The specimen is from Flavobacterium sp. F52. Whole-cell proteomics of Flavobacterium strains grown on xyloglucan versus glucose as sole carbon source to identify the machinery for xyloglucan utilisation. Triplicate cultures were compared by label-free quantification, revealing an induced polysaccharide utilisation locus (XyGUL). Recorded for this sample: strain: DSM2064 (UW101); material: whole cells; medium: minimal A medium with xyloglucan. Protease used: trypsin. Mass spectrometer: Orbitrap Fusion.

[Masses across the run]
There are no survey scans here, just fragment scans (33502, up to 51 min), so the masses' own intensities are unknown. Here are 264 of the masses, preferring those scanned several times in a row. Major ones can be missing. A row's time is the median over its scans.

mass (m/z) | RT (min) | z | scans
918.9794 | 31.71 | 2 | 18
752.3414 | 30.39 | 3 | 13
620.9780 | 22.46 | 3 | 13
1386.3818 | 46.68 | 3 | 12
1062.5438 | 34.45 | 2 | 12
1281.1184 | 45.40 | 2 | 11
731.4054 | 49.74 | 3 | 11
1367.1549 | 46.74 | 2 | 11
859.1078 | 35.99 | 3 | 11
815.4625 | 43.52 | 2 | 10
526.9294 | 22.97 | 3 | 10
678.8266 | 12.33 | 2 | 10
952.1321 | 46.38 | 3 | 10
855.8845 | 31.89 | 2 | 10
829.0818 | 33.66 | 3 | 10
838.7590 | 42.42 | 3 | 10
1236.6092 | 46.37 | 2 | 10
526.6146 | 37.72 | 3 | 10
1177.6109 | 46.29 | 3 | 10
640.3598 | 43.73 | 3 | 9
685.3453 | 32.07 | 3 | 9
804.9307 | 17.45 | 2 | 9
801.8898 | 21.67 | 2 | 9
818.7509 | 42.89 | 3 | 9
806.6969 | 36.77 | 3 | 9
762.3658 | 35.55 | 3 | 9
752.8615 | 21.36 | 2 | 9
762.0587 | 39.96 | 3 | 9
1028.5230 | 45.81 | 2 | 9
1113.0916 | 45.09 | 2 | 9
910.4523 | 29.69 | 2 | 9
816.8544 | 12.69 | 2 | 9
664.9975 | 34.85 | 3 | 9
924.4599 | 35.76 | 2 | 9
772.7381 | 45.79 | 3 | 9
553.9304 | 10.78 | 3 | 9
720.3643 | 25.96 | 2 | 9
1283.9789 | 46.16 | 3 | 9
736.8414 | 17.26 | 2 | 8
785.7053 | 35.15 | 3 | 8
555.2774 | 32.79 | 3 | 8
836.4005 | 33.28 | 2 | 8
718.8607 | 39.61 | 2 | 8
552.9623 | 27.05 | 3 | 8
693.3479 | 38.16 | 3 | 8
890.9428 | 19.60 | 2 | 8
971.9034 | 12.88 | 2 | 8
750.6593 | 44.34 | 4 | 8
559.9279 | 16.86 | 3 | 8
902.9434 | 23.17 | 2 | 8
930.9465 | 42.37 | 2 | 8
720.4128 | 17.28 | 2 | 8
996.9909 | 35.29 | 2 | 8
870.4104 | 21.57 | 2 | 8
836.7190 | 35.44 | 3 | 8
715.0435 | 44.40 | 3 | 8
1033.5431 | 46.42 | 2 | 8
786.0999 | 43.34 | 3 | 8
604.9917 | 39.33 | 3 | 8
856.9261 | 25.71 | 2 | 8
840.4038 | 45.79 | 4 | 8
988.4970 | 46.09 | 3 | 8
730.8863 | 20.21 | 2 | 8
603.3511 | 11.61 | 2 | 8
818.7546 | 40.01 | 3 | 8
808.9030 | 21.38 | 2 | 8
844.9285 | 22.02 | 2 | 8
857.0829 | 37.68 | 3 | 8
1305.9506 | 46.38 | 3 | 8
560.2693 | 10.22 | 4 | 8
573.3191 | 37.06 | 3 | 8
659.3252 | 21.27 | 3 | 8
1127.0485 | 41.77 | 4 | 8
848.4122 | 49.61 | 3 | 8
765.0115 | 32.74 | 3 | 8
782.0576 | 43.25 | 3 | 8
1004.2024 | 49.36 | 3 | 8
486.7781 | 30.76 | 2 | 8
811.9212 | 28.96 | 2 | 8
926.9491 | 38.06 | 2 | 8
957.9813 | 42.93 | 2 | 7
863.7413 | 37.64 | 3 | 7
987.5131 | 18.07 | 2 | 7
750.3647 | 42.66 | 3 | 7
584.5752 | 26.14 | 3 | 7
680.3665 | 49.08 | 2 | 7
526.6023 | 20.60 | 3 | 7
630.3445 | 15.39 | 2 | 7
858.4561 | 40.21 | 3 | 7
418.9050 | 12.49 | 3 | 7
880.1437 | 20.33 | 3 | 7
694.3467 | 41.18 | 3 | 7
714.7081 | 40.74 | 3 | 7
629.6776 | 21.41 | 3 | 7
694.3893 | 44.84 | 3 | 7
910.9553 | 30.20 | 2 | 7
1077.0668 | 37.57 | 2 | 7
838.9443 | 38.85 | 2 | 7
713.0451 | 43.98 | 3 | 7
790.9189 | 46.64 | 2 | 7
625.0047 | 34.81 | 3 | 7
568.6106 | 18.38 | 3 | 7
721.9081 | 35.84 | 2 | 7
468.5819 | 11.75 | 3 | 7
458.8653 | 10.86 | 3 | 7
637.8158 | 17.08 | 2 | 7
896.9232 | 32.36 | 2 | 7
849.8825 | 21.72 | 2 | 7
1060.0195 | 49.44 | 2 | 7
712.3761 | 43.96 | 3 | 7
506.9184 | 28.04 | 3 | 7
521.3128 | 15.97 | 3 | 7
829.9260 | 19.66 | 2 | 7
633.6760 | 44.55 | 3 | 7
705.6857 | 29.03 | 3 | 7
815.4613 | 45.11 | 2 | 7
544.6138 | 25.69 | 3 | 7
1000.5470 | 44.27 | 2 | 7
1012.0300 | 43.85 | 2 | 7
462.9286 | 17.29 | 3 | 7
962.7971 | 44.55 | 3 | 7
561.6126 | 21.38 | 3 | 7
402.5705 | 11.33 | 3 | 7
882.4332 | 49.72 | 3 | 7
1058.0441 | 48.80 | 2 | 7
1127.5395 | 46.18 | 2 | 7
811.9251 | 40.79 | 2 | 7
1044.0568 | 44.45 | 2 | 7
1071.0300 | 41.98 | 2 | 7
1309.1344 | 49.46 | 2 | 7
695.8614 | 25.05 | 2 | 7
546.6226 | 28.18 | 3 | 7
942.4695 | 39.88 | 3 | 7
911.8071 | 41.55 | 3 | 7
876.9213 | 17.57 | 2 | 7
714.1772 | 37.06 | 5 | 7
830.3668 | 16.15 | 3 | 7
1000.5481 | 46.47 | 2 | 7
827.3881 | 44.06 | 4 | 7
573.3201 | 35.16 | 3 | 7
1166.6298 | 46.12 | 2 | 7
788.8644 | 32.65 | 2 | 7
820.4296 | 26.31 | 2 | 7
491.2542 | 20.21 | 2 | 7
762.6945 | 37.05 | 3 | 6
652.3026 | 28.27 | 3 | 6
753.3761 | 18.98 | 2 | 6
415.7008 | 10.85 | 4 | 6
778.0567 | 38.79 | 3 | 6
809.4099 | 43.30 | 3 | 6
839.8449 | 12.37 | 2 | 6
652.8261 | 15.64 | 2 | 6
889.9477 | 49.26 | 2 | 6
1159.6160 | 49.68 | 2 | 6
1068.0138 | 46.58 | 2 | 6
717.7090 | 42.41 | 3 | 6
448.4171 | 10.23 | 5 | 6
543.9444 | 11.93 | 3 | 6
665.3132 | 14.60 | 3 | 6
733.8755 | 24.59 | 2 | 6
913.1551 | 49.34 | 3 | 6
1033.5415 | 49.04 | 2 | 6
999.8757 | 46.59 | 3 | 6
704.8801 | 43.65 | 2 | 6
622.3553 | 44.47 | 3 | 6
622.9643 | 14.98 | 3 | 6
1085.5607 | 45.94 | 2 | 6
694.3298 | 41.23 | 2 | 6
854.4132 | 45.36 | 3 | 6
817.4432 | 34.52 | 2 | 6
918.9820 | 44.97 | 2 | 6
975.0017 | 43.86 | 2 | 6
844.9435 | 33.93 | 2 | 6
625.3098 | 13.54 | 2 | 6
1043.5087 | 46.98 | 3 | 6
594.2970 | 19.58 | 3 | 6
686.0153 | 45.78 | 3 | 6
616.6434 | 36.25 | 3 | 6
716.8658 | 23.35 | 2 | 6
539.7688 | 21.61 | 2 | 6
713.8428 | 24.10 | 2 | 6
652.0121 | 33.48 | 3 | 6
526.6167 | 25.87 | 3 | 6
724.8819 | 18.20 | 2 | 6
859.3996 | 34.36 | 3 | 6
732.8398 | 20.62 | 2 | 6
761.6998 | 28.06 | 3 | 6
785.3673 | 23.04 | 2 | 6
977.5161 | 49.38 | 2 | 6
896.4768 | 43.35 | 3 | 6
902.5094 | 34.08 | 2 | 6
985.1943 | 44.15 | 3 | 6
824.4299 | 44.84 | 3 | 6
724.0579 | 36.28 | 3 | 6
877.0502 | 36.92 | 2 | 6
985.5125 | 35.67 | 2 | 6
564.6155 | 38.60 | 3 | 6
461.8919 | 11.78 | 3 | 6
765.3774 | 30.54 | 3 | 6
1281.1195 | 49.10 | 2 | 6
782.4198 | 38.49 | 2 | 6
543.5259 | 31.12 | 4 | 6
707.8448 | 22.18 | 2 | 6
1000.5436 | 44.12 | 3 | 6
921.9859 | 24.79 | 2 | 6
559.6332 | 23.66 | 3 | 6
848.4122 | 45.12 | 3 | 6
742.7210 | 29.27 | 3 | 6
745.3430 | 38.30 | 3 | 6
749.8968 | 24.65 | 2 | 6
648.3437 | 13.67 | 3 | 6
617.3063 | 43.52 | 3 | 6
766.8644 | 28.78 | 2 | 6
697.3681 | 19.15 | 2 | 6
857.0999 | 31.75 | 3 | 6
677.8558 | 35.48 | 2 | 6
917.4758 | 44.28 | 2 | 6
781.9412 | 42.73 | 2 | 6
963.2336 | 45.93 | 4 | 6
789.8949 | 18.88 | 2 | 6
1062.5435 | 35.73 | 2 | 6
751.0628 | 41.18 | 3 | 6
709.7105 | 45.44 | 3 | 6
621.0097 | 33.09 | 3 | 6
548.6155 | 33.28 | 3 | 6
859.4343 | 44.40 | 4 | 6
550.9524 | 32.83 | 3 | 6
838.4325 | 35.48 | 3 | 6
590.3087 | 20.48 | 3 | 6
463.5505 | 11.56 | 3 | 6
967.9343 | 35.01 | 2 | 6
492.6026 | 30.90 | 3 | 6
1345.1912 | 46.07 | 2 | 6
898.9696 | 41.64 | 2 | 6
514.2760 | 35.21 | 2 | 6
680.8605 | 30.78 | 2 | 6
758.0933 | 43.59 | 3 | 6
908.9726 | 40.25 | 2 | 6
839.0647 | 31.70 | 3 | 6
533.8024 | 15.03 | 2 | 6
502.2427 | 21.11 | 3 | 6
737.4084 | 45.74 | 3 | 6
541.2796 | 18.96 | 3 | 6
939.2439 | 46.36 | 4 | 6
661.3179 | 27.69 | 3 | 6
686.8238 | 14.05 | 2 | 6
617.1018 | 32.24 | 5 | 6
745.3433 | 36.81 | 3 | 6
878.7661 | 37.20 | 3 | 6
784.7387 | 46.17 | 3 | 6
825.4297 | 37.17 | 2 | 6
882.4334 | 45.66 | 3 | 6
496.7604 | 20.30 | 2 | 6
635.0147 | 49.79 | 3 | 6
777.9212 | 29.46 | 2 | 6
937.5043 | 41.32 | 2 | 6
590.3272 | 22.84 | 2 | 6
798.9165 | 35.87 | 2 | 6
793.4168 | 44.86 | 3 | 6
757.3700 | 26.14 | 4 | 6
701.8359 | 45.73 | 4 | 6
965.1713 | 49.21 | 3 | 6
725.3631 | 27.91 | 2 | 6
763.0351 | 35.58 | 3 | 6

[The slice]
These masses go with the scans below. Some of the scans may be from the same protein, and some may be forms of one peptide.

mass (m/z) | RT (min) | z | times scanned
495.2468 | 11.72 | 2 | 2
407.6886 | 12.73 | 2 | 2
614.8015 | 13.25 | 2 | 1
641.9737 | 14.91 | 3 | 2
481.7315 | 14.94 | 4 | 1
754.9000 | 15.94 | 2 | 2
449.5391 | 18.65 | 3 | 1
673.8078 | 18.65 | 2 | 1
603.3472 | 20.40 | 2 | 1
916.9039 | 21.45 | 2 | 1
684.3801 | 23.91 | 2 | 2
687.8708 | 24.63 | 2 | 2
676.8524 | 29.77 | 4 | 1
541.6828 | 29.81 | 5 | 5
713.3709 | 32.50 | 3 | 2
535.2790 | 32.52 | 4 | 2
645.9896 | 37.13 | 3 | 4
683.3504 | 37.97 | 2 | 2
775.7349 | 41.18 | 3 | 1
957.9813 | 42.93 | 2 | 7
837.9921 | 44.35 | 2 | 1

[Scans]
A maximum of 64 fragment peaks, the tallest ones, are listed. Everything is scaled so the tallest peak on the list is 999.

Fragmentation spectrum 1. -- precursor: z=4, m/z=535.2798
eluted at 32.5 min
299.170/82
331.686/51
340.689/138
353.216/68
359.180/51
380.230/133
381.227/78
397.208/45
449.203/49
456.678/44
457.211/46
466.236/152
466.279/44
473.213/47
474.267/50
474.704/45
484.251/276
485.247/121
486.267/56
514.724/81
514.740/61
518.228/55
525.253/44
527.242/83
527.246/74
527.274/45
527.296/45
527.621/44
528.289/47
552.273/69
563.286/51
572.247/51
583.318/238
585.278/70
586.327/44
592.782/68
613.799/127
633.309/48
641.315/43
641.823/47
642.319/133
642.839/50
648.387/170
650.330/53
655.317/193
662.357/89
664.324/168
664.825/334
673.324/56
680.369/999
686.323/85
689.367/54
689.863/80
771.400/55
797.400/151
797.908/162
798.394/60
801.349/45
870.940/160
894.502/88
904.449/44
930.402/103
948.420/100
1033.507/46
Top hit: QVAVFDTAFHQTIPVEAHK
Estimated confidence: confident
Peak identities: 299.170: b3, 331.686: y6-H2O++, 340.689: y6++, 380.230: b4-H2O, 397.208: int PVEA, 466.236: y4-H2O, 484.251: y4, 527.296: b5-H2O, 583.318: y5, 613.799: b11-H2O++, 642.319: b6-H2O, 662.357: y6-H2O, 664.324: b12-H2O++, 673.324: b12++, 680.369: y6, 689.367: y12++, 689.863: y12++ isotope, 797.400: y14++, 797.908: y14++ isotope, 870.940: y15++, 894.502: y8

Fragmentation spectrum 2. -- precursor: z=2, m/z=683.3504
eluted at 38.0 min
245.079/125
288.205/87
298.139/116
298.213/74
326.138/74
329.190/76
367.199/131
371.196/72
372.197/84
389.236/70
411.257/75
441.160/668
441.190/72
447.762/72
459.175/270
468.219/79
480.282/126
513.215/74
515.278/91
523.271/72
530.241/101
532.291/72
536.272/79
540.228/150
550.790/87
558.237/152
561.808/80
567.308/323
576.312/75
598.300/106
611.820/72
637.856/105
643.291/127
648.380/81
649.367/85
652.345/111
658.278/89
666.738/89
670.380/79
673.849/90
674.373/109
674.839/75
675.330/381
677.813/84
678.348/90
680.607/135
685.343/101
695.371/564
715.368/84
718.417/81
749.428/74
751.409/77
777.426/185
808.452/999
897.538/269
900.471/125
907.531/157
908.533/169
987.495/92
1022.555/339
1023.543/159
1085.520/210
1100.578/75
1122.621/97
Top hit: EDVDVLQSLYGK
Estimated confidence: confident
Peak identities: 245.079: b2, 326.138: b3-H2O, 367.199: y3, 441.160: b4-H2O, 459.175: b4, 480.282: y4, 540.228: b5-H2O, 558.237: b5, 567.308: y5, 674.839: p-NH3++, 678.348: y6-NH3, 695.371: y6, 808.452: y7, 907.531: y8, 908.533: y8 isotope, 1022.555: y9

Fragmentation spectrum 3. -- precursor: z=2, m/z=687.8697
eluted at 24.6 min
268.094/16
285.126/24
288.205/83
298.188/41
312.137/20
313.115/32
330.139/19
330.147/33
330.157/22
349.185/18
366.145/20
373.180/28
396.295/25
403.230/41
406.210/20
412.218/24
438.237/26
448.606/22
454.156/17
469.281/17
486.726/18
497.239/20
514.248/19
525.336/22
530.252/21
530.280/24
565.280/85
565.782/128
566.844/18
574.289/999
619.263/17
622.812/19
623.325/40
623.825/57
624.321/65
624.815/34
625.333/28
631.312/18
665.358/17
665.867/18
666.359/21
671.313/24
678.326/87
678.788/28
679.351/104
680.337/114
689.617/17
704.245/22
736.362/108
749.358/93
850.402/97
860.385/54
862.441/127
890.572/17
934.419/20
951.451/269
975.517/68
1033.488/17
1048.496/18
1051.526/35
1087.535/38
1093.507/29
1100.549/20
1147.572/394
Top hit: KVPVTNGFEDLR
Estimated confidence: confident
Peak identities: 288.205: y2, 403.230: y3, 412.218: int PVTN, 525.336: b5, 565.280: y10-H2O++, 565.782: y10-NH3++, 574.289: y10++, 623.825: y11++, 624.321: y11++ isotope, 736.362: y6, 850.402: y7, 934.419: y8-NH3, 951.451: y8, 1033.488: y9-NH3, 1087.535: b10, 1147.572: y10

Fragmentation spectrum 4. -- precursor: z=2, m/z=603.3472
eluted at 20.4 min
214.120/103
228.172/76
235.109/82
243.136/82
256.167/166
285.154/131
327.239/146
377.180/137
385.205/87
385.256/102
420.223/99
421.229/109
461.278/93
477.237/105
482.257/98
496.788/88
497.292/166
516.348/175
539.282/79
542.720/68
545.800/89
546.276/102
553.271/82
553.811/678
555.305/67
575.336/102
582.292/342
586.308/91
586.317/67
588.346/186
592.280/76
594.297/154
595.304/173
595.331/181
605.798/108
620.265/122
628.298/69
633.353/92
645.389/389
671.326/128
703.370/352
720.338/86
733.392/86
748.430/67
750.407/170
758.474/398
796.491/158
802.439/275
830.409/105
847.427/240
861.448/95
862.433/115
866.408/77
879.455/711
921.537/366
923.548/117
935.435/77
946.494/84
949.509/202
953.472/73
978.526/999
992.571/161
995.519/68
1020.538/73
Top hit: VKVENYNVLK
Estimated confidence: confident
Peak identities: 228.172: b2, 327.239: b3, 377.180: int YNV, 553.811: y9++, 733.392: b6, 750.407: y6, 830.409: b7-NH3, 847.427: b7, 861.448: y7-H2O, 862.433: y7-NH3, 879.455: y7, 946.494: b8, 978.526: y8
Probably co-isolated: DAAFVDGDKIR/2 at m/z 603.81, with 588.346: y5, 703.370: y6, 802.439: y7, 949.509: y8, 1020.538: y9

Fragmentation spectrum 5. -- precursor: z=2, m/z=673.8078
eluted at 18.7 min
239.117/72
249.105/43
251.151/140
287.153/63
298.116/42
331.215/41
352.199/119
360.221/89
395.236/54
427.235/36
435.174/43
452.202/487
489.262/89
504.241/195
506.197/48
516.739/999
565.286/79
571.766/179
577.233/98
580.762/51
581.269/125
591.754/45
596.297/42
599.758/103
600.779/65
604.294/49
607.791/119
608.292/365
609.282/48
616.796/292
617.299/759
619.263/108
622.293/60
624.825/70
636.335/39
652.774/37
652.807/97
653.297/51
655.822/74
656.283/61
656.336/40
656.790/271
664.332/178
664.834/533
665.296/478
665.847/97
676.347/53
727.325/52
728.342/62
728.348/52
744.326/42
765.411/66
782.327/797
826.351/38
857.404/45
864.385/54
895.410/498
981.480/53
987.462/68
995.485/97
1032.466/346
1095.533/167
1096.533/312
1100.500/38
Top hit: WQHIYDEEAR
Estimated confidence: confident
Peak identities: 287.153: a2, 298.116: b2-NH3, 435.174: b3-NH3, 452.202: b3, 504.241: y4, 516.739: y8++, 565.286: b4, 571.766: y9-H2O++, 580.762: y9++, 619.263: y5, 665.296: p-NH3++, 728.348: b5, 782.327: y6, 826.351: b6-NH3, 895.410: y7, 1032.466: y8
Probably co-isolated: IHTNDYIENVK/2 at m/z 673.34, with 251.151: b2, 352.199: b3, 360.221: y3, 489.262: y4, 581.269: b5, 744.326: b6, 765.411: y6, 857.404: b7, 1100.500: b9

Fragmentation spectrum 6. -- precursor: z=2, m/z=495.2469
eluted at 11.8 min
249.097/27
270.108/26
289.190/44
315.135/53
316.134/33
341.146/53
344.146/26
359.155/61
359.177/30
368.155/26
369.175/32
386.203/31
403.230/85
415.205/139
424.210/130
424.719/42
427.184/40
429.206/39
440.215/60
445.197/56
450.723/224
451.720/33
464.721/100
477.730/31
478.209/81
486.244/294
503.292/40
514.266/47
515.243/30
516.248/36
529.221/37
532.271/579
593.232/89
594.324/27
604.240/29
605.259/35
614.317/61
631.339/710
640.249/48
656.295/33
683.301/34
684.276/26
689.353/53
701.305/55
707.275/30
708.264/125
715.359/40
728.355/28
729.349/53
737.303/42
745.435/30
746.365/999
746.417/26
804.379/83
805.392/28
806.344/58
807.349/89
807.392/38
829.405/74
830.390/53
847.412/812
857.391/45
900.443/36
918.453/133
Top hit: AATDVENAAK
Estimated confidence: confident
Peak identities: 341.146: b4-H2O, 344.146: int DVE, 359.155: b4, 386.203: y4-NH3, 403.230: y4, 415.205: y8-H2O++, 424.210: y8++, 440.215: b5-H2O, 450.723: y9-H2O++, 486.244: p-H2O++, 514.266: y5-H2O, 515.243: y5-NH3, 532.271: y5, 614.317: y6-NH3, 631.339: y6, 683.301: b7-H2O, 684.276: b7-NH3, 701.305: b7, 728.355: y7-H2O, 746.365: y7, 829.405: y8-H2O, 830.390: y8-NH3, 847.412: y8, 900.443: y9-H2O, 918.453: y9
Probably co-isolated: GQVNDMGDR/2 at m/z 496.21, with 478.209: y4, 593.232: y5, 707.275: y6, 806.344: y7

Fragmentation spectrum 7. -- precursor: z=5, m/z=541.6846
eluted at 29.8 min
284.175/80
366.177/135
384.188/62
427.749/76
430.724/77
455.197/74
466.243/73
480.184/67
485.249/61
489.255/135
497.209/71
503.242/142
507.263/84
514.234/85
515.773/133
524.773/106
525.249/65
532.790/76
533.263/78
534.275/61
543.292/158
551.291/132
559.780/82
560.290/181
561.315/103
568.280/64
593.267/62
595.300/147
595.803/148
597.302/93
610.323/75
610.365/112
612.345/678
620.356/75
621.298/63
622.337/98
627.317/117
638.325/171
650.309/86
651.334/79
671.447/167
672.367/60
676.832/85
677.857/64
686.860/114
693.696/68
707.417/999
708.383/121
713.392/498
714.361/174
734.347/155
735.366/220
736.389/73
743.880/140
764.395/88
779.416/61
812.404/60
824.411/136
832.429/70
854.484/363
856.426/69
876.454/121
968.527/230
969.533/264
Top hit: NENRLPLFHHLDVAATYTPRPDK
Estimated confidence: fairly confident
Peak identities: 366.177: int HLD, 466.243: int PRPD, 489.255: y8++, 497.209: b4-NH3, 514.234: b4, 515.773: y9-H2O++, 524.773: y9++, 551.291: y10-H2O++, 560.290: y10++, 610.323: b16+++, 612.345: y5, 627.317: b5, 677.857: b11-NH3++, 713.392: y6, 735.366: b12-NH3++, 743.880: b12++, 876.454: y7
Probably co-isolated: INFPNVLHK/2 at m/z 541.31, with 610.365: y5, 707.417: y6, 854.484: y7, 968.527: y8

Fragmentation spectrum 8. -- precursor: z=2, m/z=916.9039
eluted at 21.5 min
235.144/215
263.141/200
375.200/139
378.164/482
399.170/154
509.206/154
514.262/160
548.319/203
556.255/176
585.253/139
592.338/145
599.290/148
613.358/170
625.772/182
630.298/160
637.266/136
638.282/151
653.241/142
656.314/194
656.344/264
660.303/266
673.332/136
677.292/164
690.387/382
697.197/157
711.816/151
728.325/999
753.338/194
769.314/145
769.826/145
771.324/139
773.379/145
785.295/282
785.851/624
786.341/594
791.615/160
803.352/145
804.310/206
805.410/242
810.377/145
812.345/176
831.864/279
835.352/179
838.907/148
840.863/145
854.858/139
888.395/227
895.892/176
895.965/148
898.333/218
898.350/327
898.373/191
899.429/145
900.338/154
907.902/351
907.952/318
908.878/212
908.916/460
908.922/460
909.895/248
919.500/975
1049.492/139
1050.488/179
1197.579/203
Top hit: YVDMQFEDDRQSTAK
Estimated confidence: confident
Peak identities: 235.144: a2, 263.141: b2, 378.164: b3, 509.206: b4, 637.266: b5, 690.387: y6, 728.325: y12++, 785.851: y13++, 805.410: y7, 835.352: b14-NH3++, 907.902: p-H2O++, 1049.492: y9, 1050.488: y9 isotope

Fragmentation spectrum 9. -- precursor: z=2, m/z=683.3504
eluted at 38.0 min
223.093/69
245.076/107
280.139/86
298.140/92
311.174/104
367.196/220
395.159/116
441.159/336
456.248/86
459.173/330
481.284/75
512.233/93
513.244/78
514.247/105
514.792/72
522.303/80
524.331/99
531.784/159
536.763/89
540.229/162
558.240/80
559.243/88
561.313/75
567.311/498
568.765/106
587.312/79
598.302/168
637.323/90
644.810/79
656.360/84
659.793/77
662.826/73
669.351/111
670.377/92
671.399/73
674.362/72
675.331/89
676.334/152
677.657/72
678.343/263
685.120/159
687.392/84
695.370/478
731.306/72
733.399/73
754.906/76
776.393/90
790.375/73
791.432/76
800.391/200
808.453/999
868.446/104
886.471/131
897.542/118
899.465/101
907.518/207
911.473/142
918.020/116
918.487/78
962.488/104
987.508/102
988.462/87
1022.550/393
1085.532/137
The same precursor as scan 2 and at about the same time. The peaks in common include that scan's b4, b5, y3, y5, y6, y7, y8 and y9.
Top hit: EDVDVLQSLYGK
Estimated confidence: confident
Peak identities: 245.076: b2, 367.196: y3, 441.159: b4-H2O, 459.173: b4, 540.229: b5-H2O, 558.240: b5, 561.313: y10++, 567.311: y5, 678.343: y6-NH3, 695.370: y6, 791.432: y7-NH3, 808.453: y7, 907.518: y8, 1022.550: y9

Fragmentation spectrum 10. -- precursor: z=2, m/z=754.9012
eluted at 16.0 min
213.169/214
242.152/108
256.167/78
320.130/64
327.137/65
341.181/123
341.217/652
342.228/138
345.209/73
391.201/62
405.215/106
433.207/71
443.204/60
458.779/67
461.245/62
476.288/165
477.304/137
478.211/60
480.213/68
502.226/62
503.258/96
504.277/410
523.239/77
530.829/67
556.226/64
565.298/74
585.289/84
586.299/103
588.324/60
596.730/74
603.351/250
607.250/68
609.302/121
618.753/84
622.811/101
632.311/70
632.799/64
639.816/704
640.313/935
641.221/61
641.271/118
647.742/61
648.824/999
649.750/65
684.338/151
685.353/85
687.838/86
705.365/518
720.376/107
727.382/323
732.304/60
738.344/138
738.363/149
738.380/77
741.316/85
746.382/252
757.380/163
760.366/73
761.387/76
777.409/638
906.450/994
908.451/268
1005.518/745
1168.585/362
Top hit: VLQYVEGNETTKK
Estimated confidence: confident
Peak identities: 341.217: b3, 405.215: int LQY, 476.288: a4, 477.304: y4, 503.258: y9++, 504.277: b4, 588.324: y5-H2O, 603.351: b5, 639.816: y11-H2O++, 640.313: y11-NH3++, 648.824: y11++, 705.365: y12++, 720.376: y6, 746.382: p-NH3++, 777.409: y7, 906.450: y8, 1005.518: y9, 1168.585: y10

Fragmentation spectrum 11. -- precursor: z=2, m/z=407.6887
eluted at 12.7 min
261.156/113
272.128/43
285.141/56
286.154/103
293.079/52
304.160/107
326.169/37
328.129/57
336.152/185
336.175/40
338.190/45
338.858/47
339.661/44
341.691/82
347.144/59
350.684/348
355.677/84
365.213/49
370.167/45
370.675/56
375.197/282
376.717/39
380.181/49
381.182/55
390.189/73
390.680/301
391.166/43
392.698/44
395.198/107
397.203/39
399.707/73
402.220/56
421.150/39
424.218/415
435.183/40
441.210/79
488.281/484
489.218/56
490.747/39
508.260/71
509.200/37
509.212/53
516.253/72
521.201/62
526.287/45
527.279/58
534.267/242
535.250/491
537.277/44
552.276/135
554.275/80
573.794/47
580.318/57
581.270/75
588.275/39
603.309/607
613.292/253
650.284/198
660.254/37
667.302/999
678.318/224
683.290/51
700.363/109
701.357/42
Top hit: FDQYGGK
Estimated confidence: confident
Peak identities: 261.156: y3, 424.218: y4, 535.250: y5-NH3, 552.276: y5, 667.302: y6

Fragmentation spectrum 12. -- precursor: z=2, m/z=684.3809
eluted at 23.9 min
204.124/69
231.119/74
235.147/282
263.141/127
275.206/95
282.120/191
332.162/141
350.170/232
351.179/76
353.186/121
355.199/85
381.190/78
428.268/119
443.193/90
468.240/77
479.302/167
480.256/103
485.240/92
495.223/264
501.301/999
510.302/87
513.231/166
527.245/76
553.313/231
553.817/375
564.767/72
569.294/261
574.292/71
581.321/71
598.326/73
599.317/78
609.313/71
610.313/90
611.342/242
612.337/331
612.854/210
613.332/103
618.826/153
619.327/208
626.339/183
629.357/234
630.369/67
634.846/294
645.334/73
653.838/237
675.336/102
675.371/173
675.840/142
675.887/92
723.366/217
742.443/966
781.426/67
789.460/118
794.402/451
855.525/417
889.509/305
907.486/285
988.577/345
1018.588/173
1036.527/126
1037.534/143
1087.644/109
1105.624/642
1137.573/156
Top hit: VYSYILQPEKK
Estimated confidence: confident
Peak identities: 235.147: a2, 263.141: b2, 275.206: y2, 332.162: b3-H2O, 350.170: b3, 428.268: y7++, 468.240: int LQPE, 485.240: a4, 495.223: b4-H2O, 501.301: y4, 513.231: b4, 527.245: int YSYI, 553.313: y9++, 611.342: y5-H2O, 612.337: y5-NH3, 626.339: y10-NH3++, 629.357: y5, 634.846: y10++, 675.371: p-H2O++, 742.443: y6, 855.525: y7, 1018.588: y8, 1105.624: y9

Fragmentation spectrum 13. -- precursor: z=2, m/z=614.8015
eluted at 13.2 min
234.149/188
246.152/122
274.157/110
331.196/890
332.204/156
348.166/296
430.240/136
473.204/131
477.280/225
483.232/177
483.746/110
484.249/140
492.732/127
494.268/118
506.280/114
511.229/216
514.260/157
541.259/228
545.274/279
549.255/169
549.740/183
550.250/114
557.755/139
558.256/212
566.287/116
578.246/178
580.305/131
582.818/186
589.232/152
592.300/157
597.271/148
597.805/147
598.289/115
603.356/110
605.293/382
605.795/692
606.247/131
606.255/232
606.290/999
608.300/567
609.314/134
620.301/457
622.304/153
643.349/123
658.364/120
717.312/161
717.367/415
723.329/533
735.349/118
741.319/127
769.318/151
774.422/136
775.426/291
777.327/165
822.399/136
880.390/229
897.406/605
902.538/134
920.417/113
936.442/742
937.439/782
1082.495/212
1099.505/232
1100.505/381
Top hit: unidentified

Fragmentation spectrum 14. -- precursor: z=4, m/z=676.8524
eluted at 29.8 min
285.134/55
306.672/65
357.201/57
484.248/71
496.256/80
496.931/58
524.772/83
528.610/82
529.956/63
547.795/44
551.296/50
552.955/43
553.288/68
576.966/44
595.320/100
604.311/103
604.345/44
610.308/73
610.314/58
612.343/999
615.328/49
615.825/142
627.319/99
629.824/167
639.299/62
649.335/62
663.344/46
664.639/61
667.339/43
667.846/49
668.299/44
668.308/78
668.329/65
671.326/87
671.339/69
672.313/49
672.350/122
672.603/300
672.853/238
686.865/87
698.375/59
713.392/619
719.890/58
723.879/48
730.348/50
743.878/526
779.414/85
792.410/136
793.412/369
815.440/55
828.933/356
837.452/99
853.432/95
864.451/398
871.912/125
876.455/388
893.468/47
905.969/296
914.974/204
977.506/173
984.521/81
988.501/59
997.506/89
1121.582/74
The same neutral mass as scan 7, at another charge and at about the same time. The peaks in common include that scan's b5, b12++, b16+++, y5, y6, y7 and y9++.
Top hit: NENRLPLFHHLDVAATYTPRPDK
Estimated confidence: confident
Peak identities: 285.134: int FH, 306.672: y5++, 357.201: y6++, 484.248: b8-NH3++, 496.256: b12+++, 524.772: y9++, 528.610: y14+++, 552.955: b14+++, 553.288: b14+++ isotope, 595.320: y5-NH3, 610.314: b16+++, 612.343: y5, 627.319: b5, 629.824: b10++, 667.339: y12++, 667.846: y12++ isotope, 672.350: p-H2O++++, 672.603: p-NH3++++, 672.853: p-NH3++++ isotope, 713.392: y6, 723.879: y13++, 743.878: b12++, 792.410: y14++, 793.412: b13++, 828.933: b14++, 837.452: b7, 853.432: b22+++, 864.451: b15++, 876.455: y7, 905.969: b16-H2O++, 914.974: b16++, 977.506: y8, 984.521: b8, 1121.582: b9

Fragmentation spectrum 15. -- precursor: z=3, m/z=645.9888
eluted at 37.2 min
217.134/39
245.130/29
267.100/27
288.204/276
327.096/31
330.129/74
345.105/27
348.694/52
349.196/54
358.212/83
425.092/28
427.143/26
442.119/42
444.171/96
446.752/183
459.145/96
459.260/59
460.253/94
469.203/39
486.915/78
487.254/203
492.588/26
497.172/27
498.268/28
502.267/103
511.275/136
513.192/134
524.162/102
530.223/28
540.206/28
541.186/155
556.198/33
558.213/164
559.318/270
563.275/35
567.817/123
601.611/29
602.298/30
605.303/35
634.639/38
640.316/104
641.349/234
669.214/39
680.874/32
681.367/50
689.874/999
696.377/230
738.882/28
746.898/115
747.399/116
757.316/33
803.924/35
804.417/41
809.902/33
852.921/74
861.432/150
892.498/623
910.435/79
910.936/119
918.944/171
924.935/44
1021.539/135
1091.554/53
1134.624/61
Top hit: VDDNNPFLEPVHGVDLR
Estimated confidence: confident
Peak identities: 217.134: int PF-CO, 245.130: int PF, 288.204: y2, 330.129: b3, 345.105: int DDN, 348.694: y6++, 358.212: int PFL, 427.143: b4-NH3, 444.171: b4, 446.752: y8++, 459.145: int DDNN, 487.254: int PFLE, 502.267: y9-H2O++, 511.275: y9++, 530.223: a5, 540.206: b5-H2O, 541.186: b5-NH3, 558.213: b5, 559.318: y5, 567.817: y10++, 605.303: int PVHGVD, 640.316: p-NH3+++, 641.349: y11++, 680.874: y12-H2O++, 681.367: y12-NH3++, 689.874: y12++, 696.377: y6, 746.898: y13++, 747.399: y13++ isotope, 803.924: y14++, 852.921: y15-NH3++, 861.432: y15++, 892.498: y8, 910.435: y16-NH3++, 910.936: y16-NH3++ isotope, 918.944: y16++, 1021.539: y9, 1134.624: y10

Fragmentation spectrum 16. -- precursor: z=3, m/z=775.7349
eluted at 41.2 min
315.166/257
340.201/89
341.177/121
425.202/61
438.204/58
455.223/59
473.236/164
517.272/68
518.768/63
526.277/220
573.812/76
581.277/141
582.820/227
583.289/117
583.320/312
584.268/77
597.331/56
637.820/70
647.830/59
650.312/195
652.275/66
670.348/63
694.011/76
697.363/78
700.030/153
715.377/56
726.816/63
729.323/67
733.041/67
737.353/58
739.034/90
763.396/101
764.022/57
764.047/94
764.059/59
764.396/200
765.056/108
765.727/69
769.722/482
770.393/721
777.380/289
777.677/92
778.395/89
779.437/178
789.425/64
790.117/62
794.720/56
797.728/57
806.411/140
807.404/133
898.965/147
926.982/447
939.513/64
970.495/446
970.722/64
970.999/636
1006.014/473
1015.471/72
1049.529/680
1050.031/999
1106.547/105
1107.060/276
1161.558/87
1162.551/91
Top hit: LNSASGAISLHIPWDIPQDYK
Estimated confidence: confident
Peak identities: 315.166: b3, 425.202: y3, 455.223: b5-H2O, 473.236: b5, 517.272: b11-H2O++, 526.277: b11++, 573.812: b12-H2O++, 581.277: y9++, 582.820: b12++, 583.289: b7-H2O, 583.320: b12++ isotope, 584.268: b7-NH3, 637.820: y10++, 650.312: y5, 715.377: b14-H2O++, 763.396: y6, 769.722: p-H2O+++, 806.411: y13++, 926.982: y16++, 970.495: y17++, 970.999: y17++ isotope, 1006.014: y18++, 1049.529: y19++, 1050.031: y19++ isotope, 1106.547: y20++, 1161.558: y9, 1162.551: y9 isotope

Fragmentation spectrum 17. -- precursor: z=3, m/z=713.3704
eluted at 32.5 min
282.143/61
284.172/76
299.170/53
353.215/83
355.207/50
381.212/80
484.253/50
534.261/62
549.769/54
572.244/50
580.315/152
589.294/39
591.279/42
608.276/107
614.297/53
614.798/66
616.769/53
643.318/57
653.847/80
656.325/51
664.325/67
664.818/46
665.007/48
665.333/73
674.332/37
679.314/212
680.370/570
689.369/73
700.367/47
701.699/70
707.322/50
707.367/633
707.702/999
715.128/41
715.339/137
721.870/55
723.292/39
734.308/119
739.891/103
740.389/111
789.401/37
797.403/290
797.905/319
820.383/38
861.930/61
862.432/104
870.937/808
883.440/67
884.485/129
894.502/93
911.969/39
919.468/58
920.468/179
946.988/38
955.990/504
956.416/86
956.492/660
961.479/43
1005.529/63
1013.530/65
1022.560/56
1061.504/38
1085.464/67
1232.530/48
The same neutral mass as scan 1, at another charge and at about the same time. The peaks in common include that scan's b3, y4, y6, y8, y12++, y14++ and y15++.
Top hit: QVAVFDTAFHQTIPVEAHK
Estimated confidence: confident
Peak identities: 282.143: b3-NH3, 284.172: y2, 299.170: b3, 355.207: y3, 381.212: b4-NH3, 484.253: y4, 549.769: b10-H2O++, 580.315: y10++, 614.297: b11-NH3++, 614.798: b11-NH3++ isotope, 653.847: y11++, 664.325: b12-H2O++, 664.818: b12-NH3++, 680.370: y6, 689.369: y12++, 707.367: p-H2O+++, 707.702: p-NH3+++, 739.891: y13++, 740.389: y13++ isotope, 797.403: y14++, 797.905: y14++ isotope, 861.930: y15-H2O++, 862.432: y15-NH3++, 870.937: y15++, 883.440: b16-H2O++, 894.502: y8, 920.468: y16++, 946.988: y17-H2O++, 955.990: y17++, 956.492: y17++ isotope, 961.479: b9-H2O, 1005.529: y18++, 1022.560: y9

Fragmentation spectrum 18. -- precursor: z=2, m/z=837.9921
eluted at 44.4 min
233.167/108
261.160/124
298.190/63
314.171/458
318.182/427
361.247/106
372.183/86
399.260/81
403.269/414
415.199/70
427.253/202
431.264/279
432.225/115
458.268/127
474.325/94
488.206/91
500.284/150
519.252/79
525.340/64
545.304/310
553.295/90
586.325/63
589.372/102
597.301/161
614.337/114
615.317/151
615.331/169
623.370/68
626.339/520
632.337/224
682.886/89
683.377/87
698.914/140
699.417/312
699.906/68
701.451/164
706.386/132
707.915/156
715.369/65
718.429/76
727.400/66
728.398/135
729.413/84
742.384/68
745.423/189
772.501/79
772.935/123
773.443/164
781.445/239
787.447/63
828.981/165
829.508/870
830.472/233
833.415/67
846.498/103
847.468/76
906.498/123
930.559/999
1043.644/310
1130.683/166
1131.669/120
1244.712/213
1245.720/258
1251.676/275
Top hit: IFGINSLTGAINIITK
Estimated confidence: confident
Peak identities: 233.167: a2, 261.160: b2, 318.182: b3, 361.247: y3, 403.269: a4, 431.264: b4, 432.225: int FGIN, 474.325: y4, 545.304: b5, 614.337: b6-H2O, 615.317: b6-NH3, 632.337: b6, 698.914: y14-H2O++, 699.417: y14-NH3++, 701.451: y6, 707.915: y14++, 727.400: b7-H2O, 728.398: b7-NH3, 745.423: b7, 772.501: y7, 772.935: y15-NH3++, 773.443: y15-NH3++ isotope, 781.445: y15++, 828.981: p-H2O++, 829.508: y8, 930.559: y9, 1043.644: y10, 1130.683: y11, 1244.712: y12, 1245.720: y12 isotope

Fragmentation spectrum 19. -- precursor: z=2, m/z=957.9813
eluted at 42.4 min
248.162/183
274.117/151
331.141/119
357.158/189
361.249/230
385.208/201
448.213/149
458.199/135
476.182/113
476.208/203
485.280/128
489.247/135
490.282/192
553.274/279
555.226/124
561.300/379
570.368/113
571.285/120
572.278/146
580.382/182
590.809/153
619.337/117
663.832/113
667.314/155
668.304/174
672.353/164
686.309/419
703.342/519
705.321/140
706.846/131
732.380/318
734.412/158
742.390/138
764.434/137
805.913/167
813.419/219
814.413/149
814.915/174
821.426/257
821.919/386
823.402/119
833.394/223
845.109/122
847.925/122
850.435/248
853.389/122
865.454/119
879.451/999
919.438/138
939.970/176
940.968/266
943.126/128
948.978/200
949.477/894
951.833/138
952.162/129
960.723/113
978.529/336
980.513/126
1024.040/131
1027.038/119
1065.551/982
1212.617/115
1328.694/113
Top hit: WSTTLNFSVFNQEITK
Estimated confidence: confident
Peak identities: 248.162: y2, 274.117: b2, 357.158: b3-H2O, 361.249: y3, 448.213: a4, 458.199: b4-H2O, 476.208: b4, 490.282: y4, 571.285: b5-H2O, 663.832: y11++, 686.309: b6-NH3, 703.342: b6, 732.380: y6, 821.426: y14++, 833.394: b7-NH3, 879.451: y7, 919.438: b8-H2O, 948.978: p-H2O++, 949.477: p-NH3++, 978.529: y8, 1065.551: y9, 1212.617: y10

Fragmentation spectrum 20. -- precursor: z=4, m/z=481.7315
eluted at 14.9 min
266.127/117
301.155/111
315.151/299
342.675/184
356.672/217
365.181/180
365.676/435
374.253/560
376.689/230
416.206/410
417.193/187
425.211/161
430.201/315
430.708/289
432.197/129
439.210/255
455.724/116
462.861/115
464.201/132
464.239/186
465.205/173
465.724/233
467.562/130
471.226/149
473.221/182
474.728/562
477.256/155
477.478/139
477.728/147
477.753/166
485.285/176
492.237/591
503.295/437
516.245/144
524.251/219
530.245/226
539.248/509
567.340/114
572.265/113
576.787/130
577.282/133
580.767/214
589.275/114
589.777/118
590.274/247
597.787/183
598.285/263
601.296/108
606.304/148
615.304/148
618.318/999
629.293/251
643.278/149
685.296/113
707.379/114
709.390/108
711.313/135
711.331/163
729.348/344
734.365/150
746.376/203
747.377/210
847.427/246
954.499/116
Top hit: RFMGHTFAETQDEAKR
Estimated confidence: confident
Peak identities: 301.155: y5-NH3++, 315.151: b5++, 356.672: b6-H2O++, 365.181: y6-NH3++, 365.676: b6++, 374.253: y3, 430.201: b7-H2O++, 439.210: b7++, 464.239: a4, 465.724: b8-H2O++, 474.728: b8++, 477.478: p-NH3++++, 477.728: p-NH3++++ isotope, 485.285: y4-H2O, 492.237: b4, 503.295: y4, 524.251: y9++, 530.245: b9-H2O++, 539.248: b9++, 580.767: b10-H2O++, 589.275: y10-NH3++, 589.777: b10++, 597.787: y10++, 598.285: y10++ isotope, 601.296: y5-NH3, 618.318: y5, 629.293: b5, 711.313: b12++, 729.348: y6-NH3, 746.376: y6, 847.427: y7

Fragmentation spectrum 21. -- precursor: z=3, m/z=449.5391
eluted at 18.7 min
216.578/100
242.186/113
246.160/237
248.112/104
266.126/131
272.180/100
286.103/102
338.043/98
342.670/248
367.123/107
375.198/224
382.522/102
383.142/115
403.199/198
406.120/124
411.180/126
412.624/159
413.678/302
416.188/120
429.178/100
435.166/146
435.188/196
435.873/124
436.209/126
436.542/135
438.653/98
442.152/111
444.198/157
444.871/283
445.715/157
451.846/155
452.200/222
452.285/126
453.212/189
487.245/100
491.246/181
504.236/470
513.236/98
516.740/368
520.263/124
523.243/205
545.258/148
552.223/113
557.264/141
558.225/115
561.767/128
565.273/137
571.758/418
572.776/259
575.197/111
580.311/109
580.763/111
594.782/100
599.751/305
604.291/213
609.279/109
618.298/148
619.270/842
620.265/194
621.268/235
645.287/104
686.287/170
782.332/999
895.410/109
Same neutral mass as scan 5, in a different charge state and at about the same time. Recurring here: scan 5's b3, y4, y5, y6, y7, y8++ and y9++.
Top hit: WQHIYDEEAR
Estimated confidence: confident
Peak identities: 246.160: y2, 375.198: y3, 413.678: b6-NH3++, 452.200: b3, 504.236: y4, 516.740: y8++, 571.758: y9-H2O++, 580.763: y9++, 619.270: y5, 782.332: y6, 895.410: y7

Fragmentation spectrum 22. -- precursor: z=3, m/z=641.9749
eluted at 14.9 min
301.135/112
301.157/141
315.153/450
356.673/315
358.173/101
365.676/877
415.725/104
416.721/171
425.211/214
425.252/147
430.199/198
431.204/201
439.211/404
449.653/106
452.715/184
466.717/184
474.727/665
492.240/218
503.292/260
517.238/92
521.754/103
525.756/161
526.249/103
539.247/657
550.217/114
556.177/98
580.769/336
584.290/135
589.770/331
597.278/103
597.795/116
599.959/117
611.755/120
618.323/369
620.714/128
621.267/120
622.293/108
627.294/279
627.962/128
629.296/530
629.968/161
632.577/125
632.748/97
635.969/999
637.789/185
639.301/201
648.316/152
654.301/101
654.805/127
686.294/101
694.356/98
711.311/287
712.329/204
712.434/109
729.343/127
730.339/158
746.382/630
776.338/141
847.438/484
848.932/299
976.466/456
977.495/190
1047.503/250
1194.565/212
Same neutral mass as scan 20, at another charge and at about the same time. Recurring here: scan 20's b9++, b10++, b12++, y4, y5, y6, y7 and y10++.
Top hit: RFMGHTFAETQDEAKR
Estimated confidence: confident
Peak identities: 315.153: b5++, 356.673: b6-H2O++, 365.676: b6++, 430.199: b7-H2O++, 439.211: b7++, 474.727: b8++, 492.240: b4, 503.292: y4, 539.247: b9++, 580.769: b10-H2O++, 589.770: b10++, 597.795: y10++, 618.323: y5, 629.296: b5, 635.969: p-H2O+++, 639.301: y11-H2O++, 648.316: y11++, 711.311: b12++, 712.329: b6-H2O, 729.343: y6-NH3, 730.339: b6, 746.382: y6, 847.438: y7, 976.466: y8, 1047.503: y9, 1194.565: y10

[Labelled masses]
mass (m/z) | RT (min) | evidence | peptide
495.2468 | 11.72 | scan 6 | AATDVENAAK
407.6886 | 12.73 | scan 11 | FDQYGGK
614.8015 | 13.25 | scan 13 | not assigned
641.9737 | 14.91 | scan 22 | RFMGHTFAETQDEAKR
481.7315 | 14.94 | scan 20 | RFMGHTFAETQDEAKR
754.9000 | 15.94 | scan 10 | VLQYVEGNETTKK
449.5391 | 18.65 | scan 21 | WQHIYDEEAR
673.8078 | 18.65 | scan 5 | WQHIYDEEAR
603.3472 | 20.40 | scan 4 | VKVENYNVLK
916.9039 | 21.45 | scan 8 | YVDMQFEDDRQSTAK
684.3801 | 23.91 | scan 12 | VYSYILQPEKK
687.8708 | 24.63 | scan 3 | KVPVTNGFEDLR
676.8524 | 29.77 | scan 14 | NENRLPLFHHLDVAATYTPRPDK
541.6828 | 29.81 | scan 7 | NENRLPLFHHLDVAATYTPRPDK
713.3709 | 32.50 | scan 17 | QVAVFDTAFHQTIPVEAHK
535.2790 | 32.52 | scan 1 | QVAVFDTAFHQTIPVEAHK
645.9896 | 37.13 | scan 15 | VDDNNPFLEPVHGVDLR
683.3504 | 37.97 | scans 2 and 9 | EDVDVLQSLYGK
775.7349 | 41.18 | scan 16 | LNSASGAISLHIPWDIPQDYK
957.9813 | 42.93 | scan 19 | WSTTLNFSVFNQEITK
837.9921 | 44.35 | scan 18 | IFGINSLTGAINIITK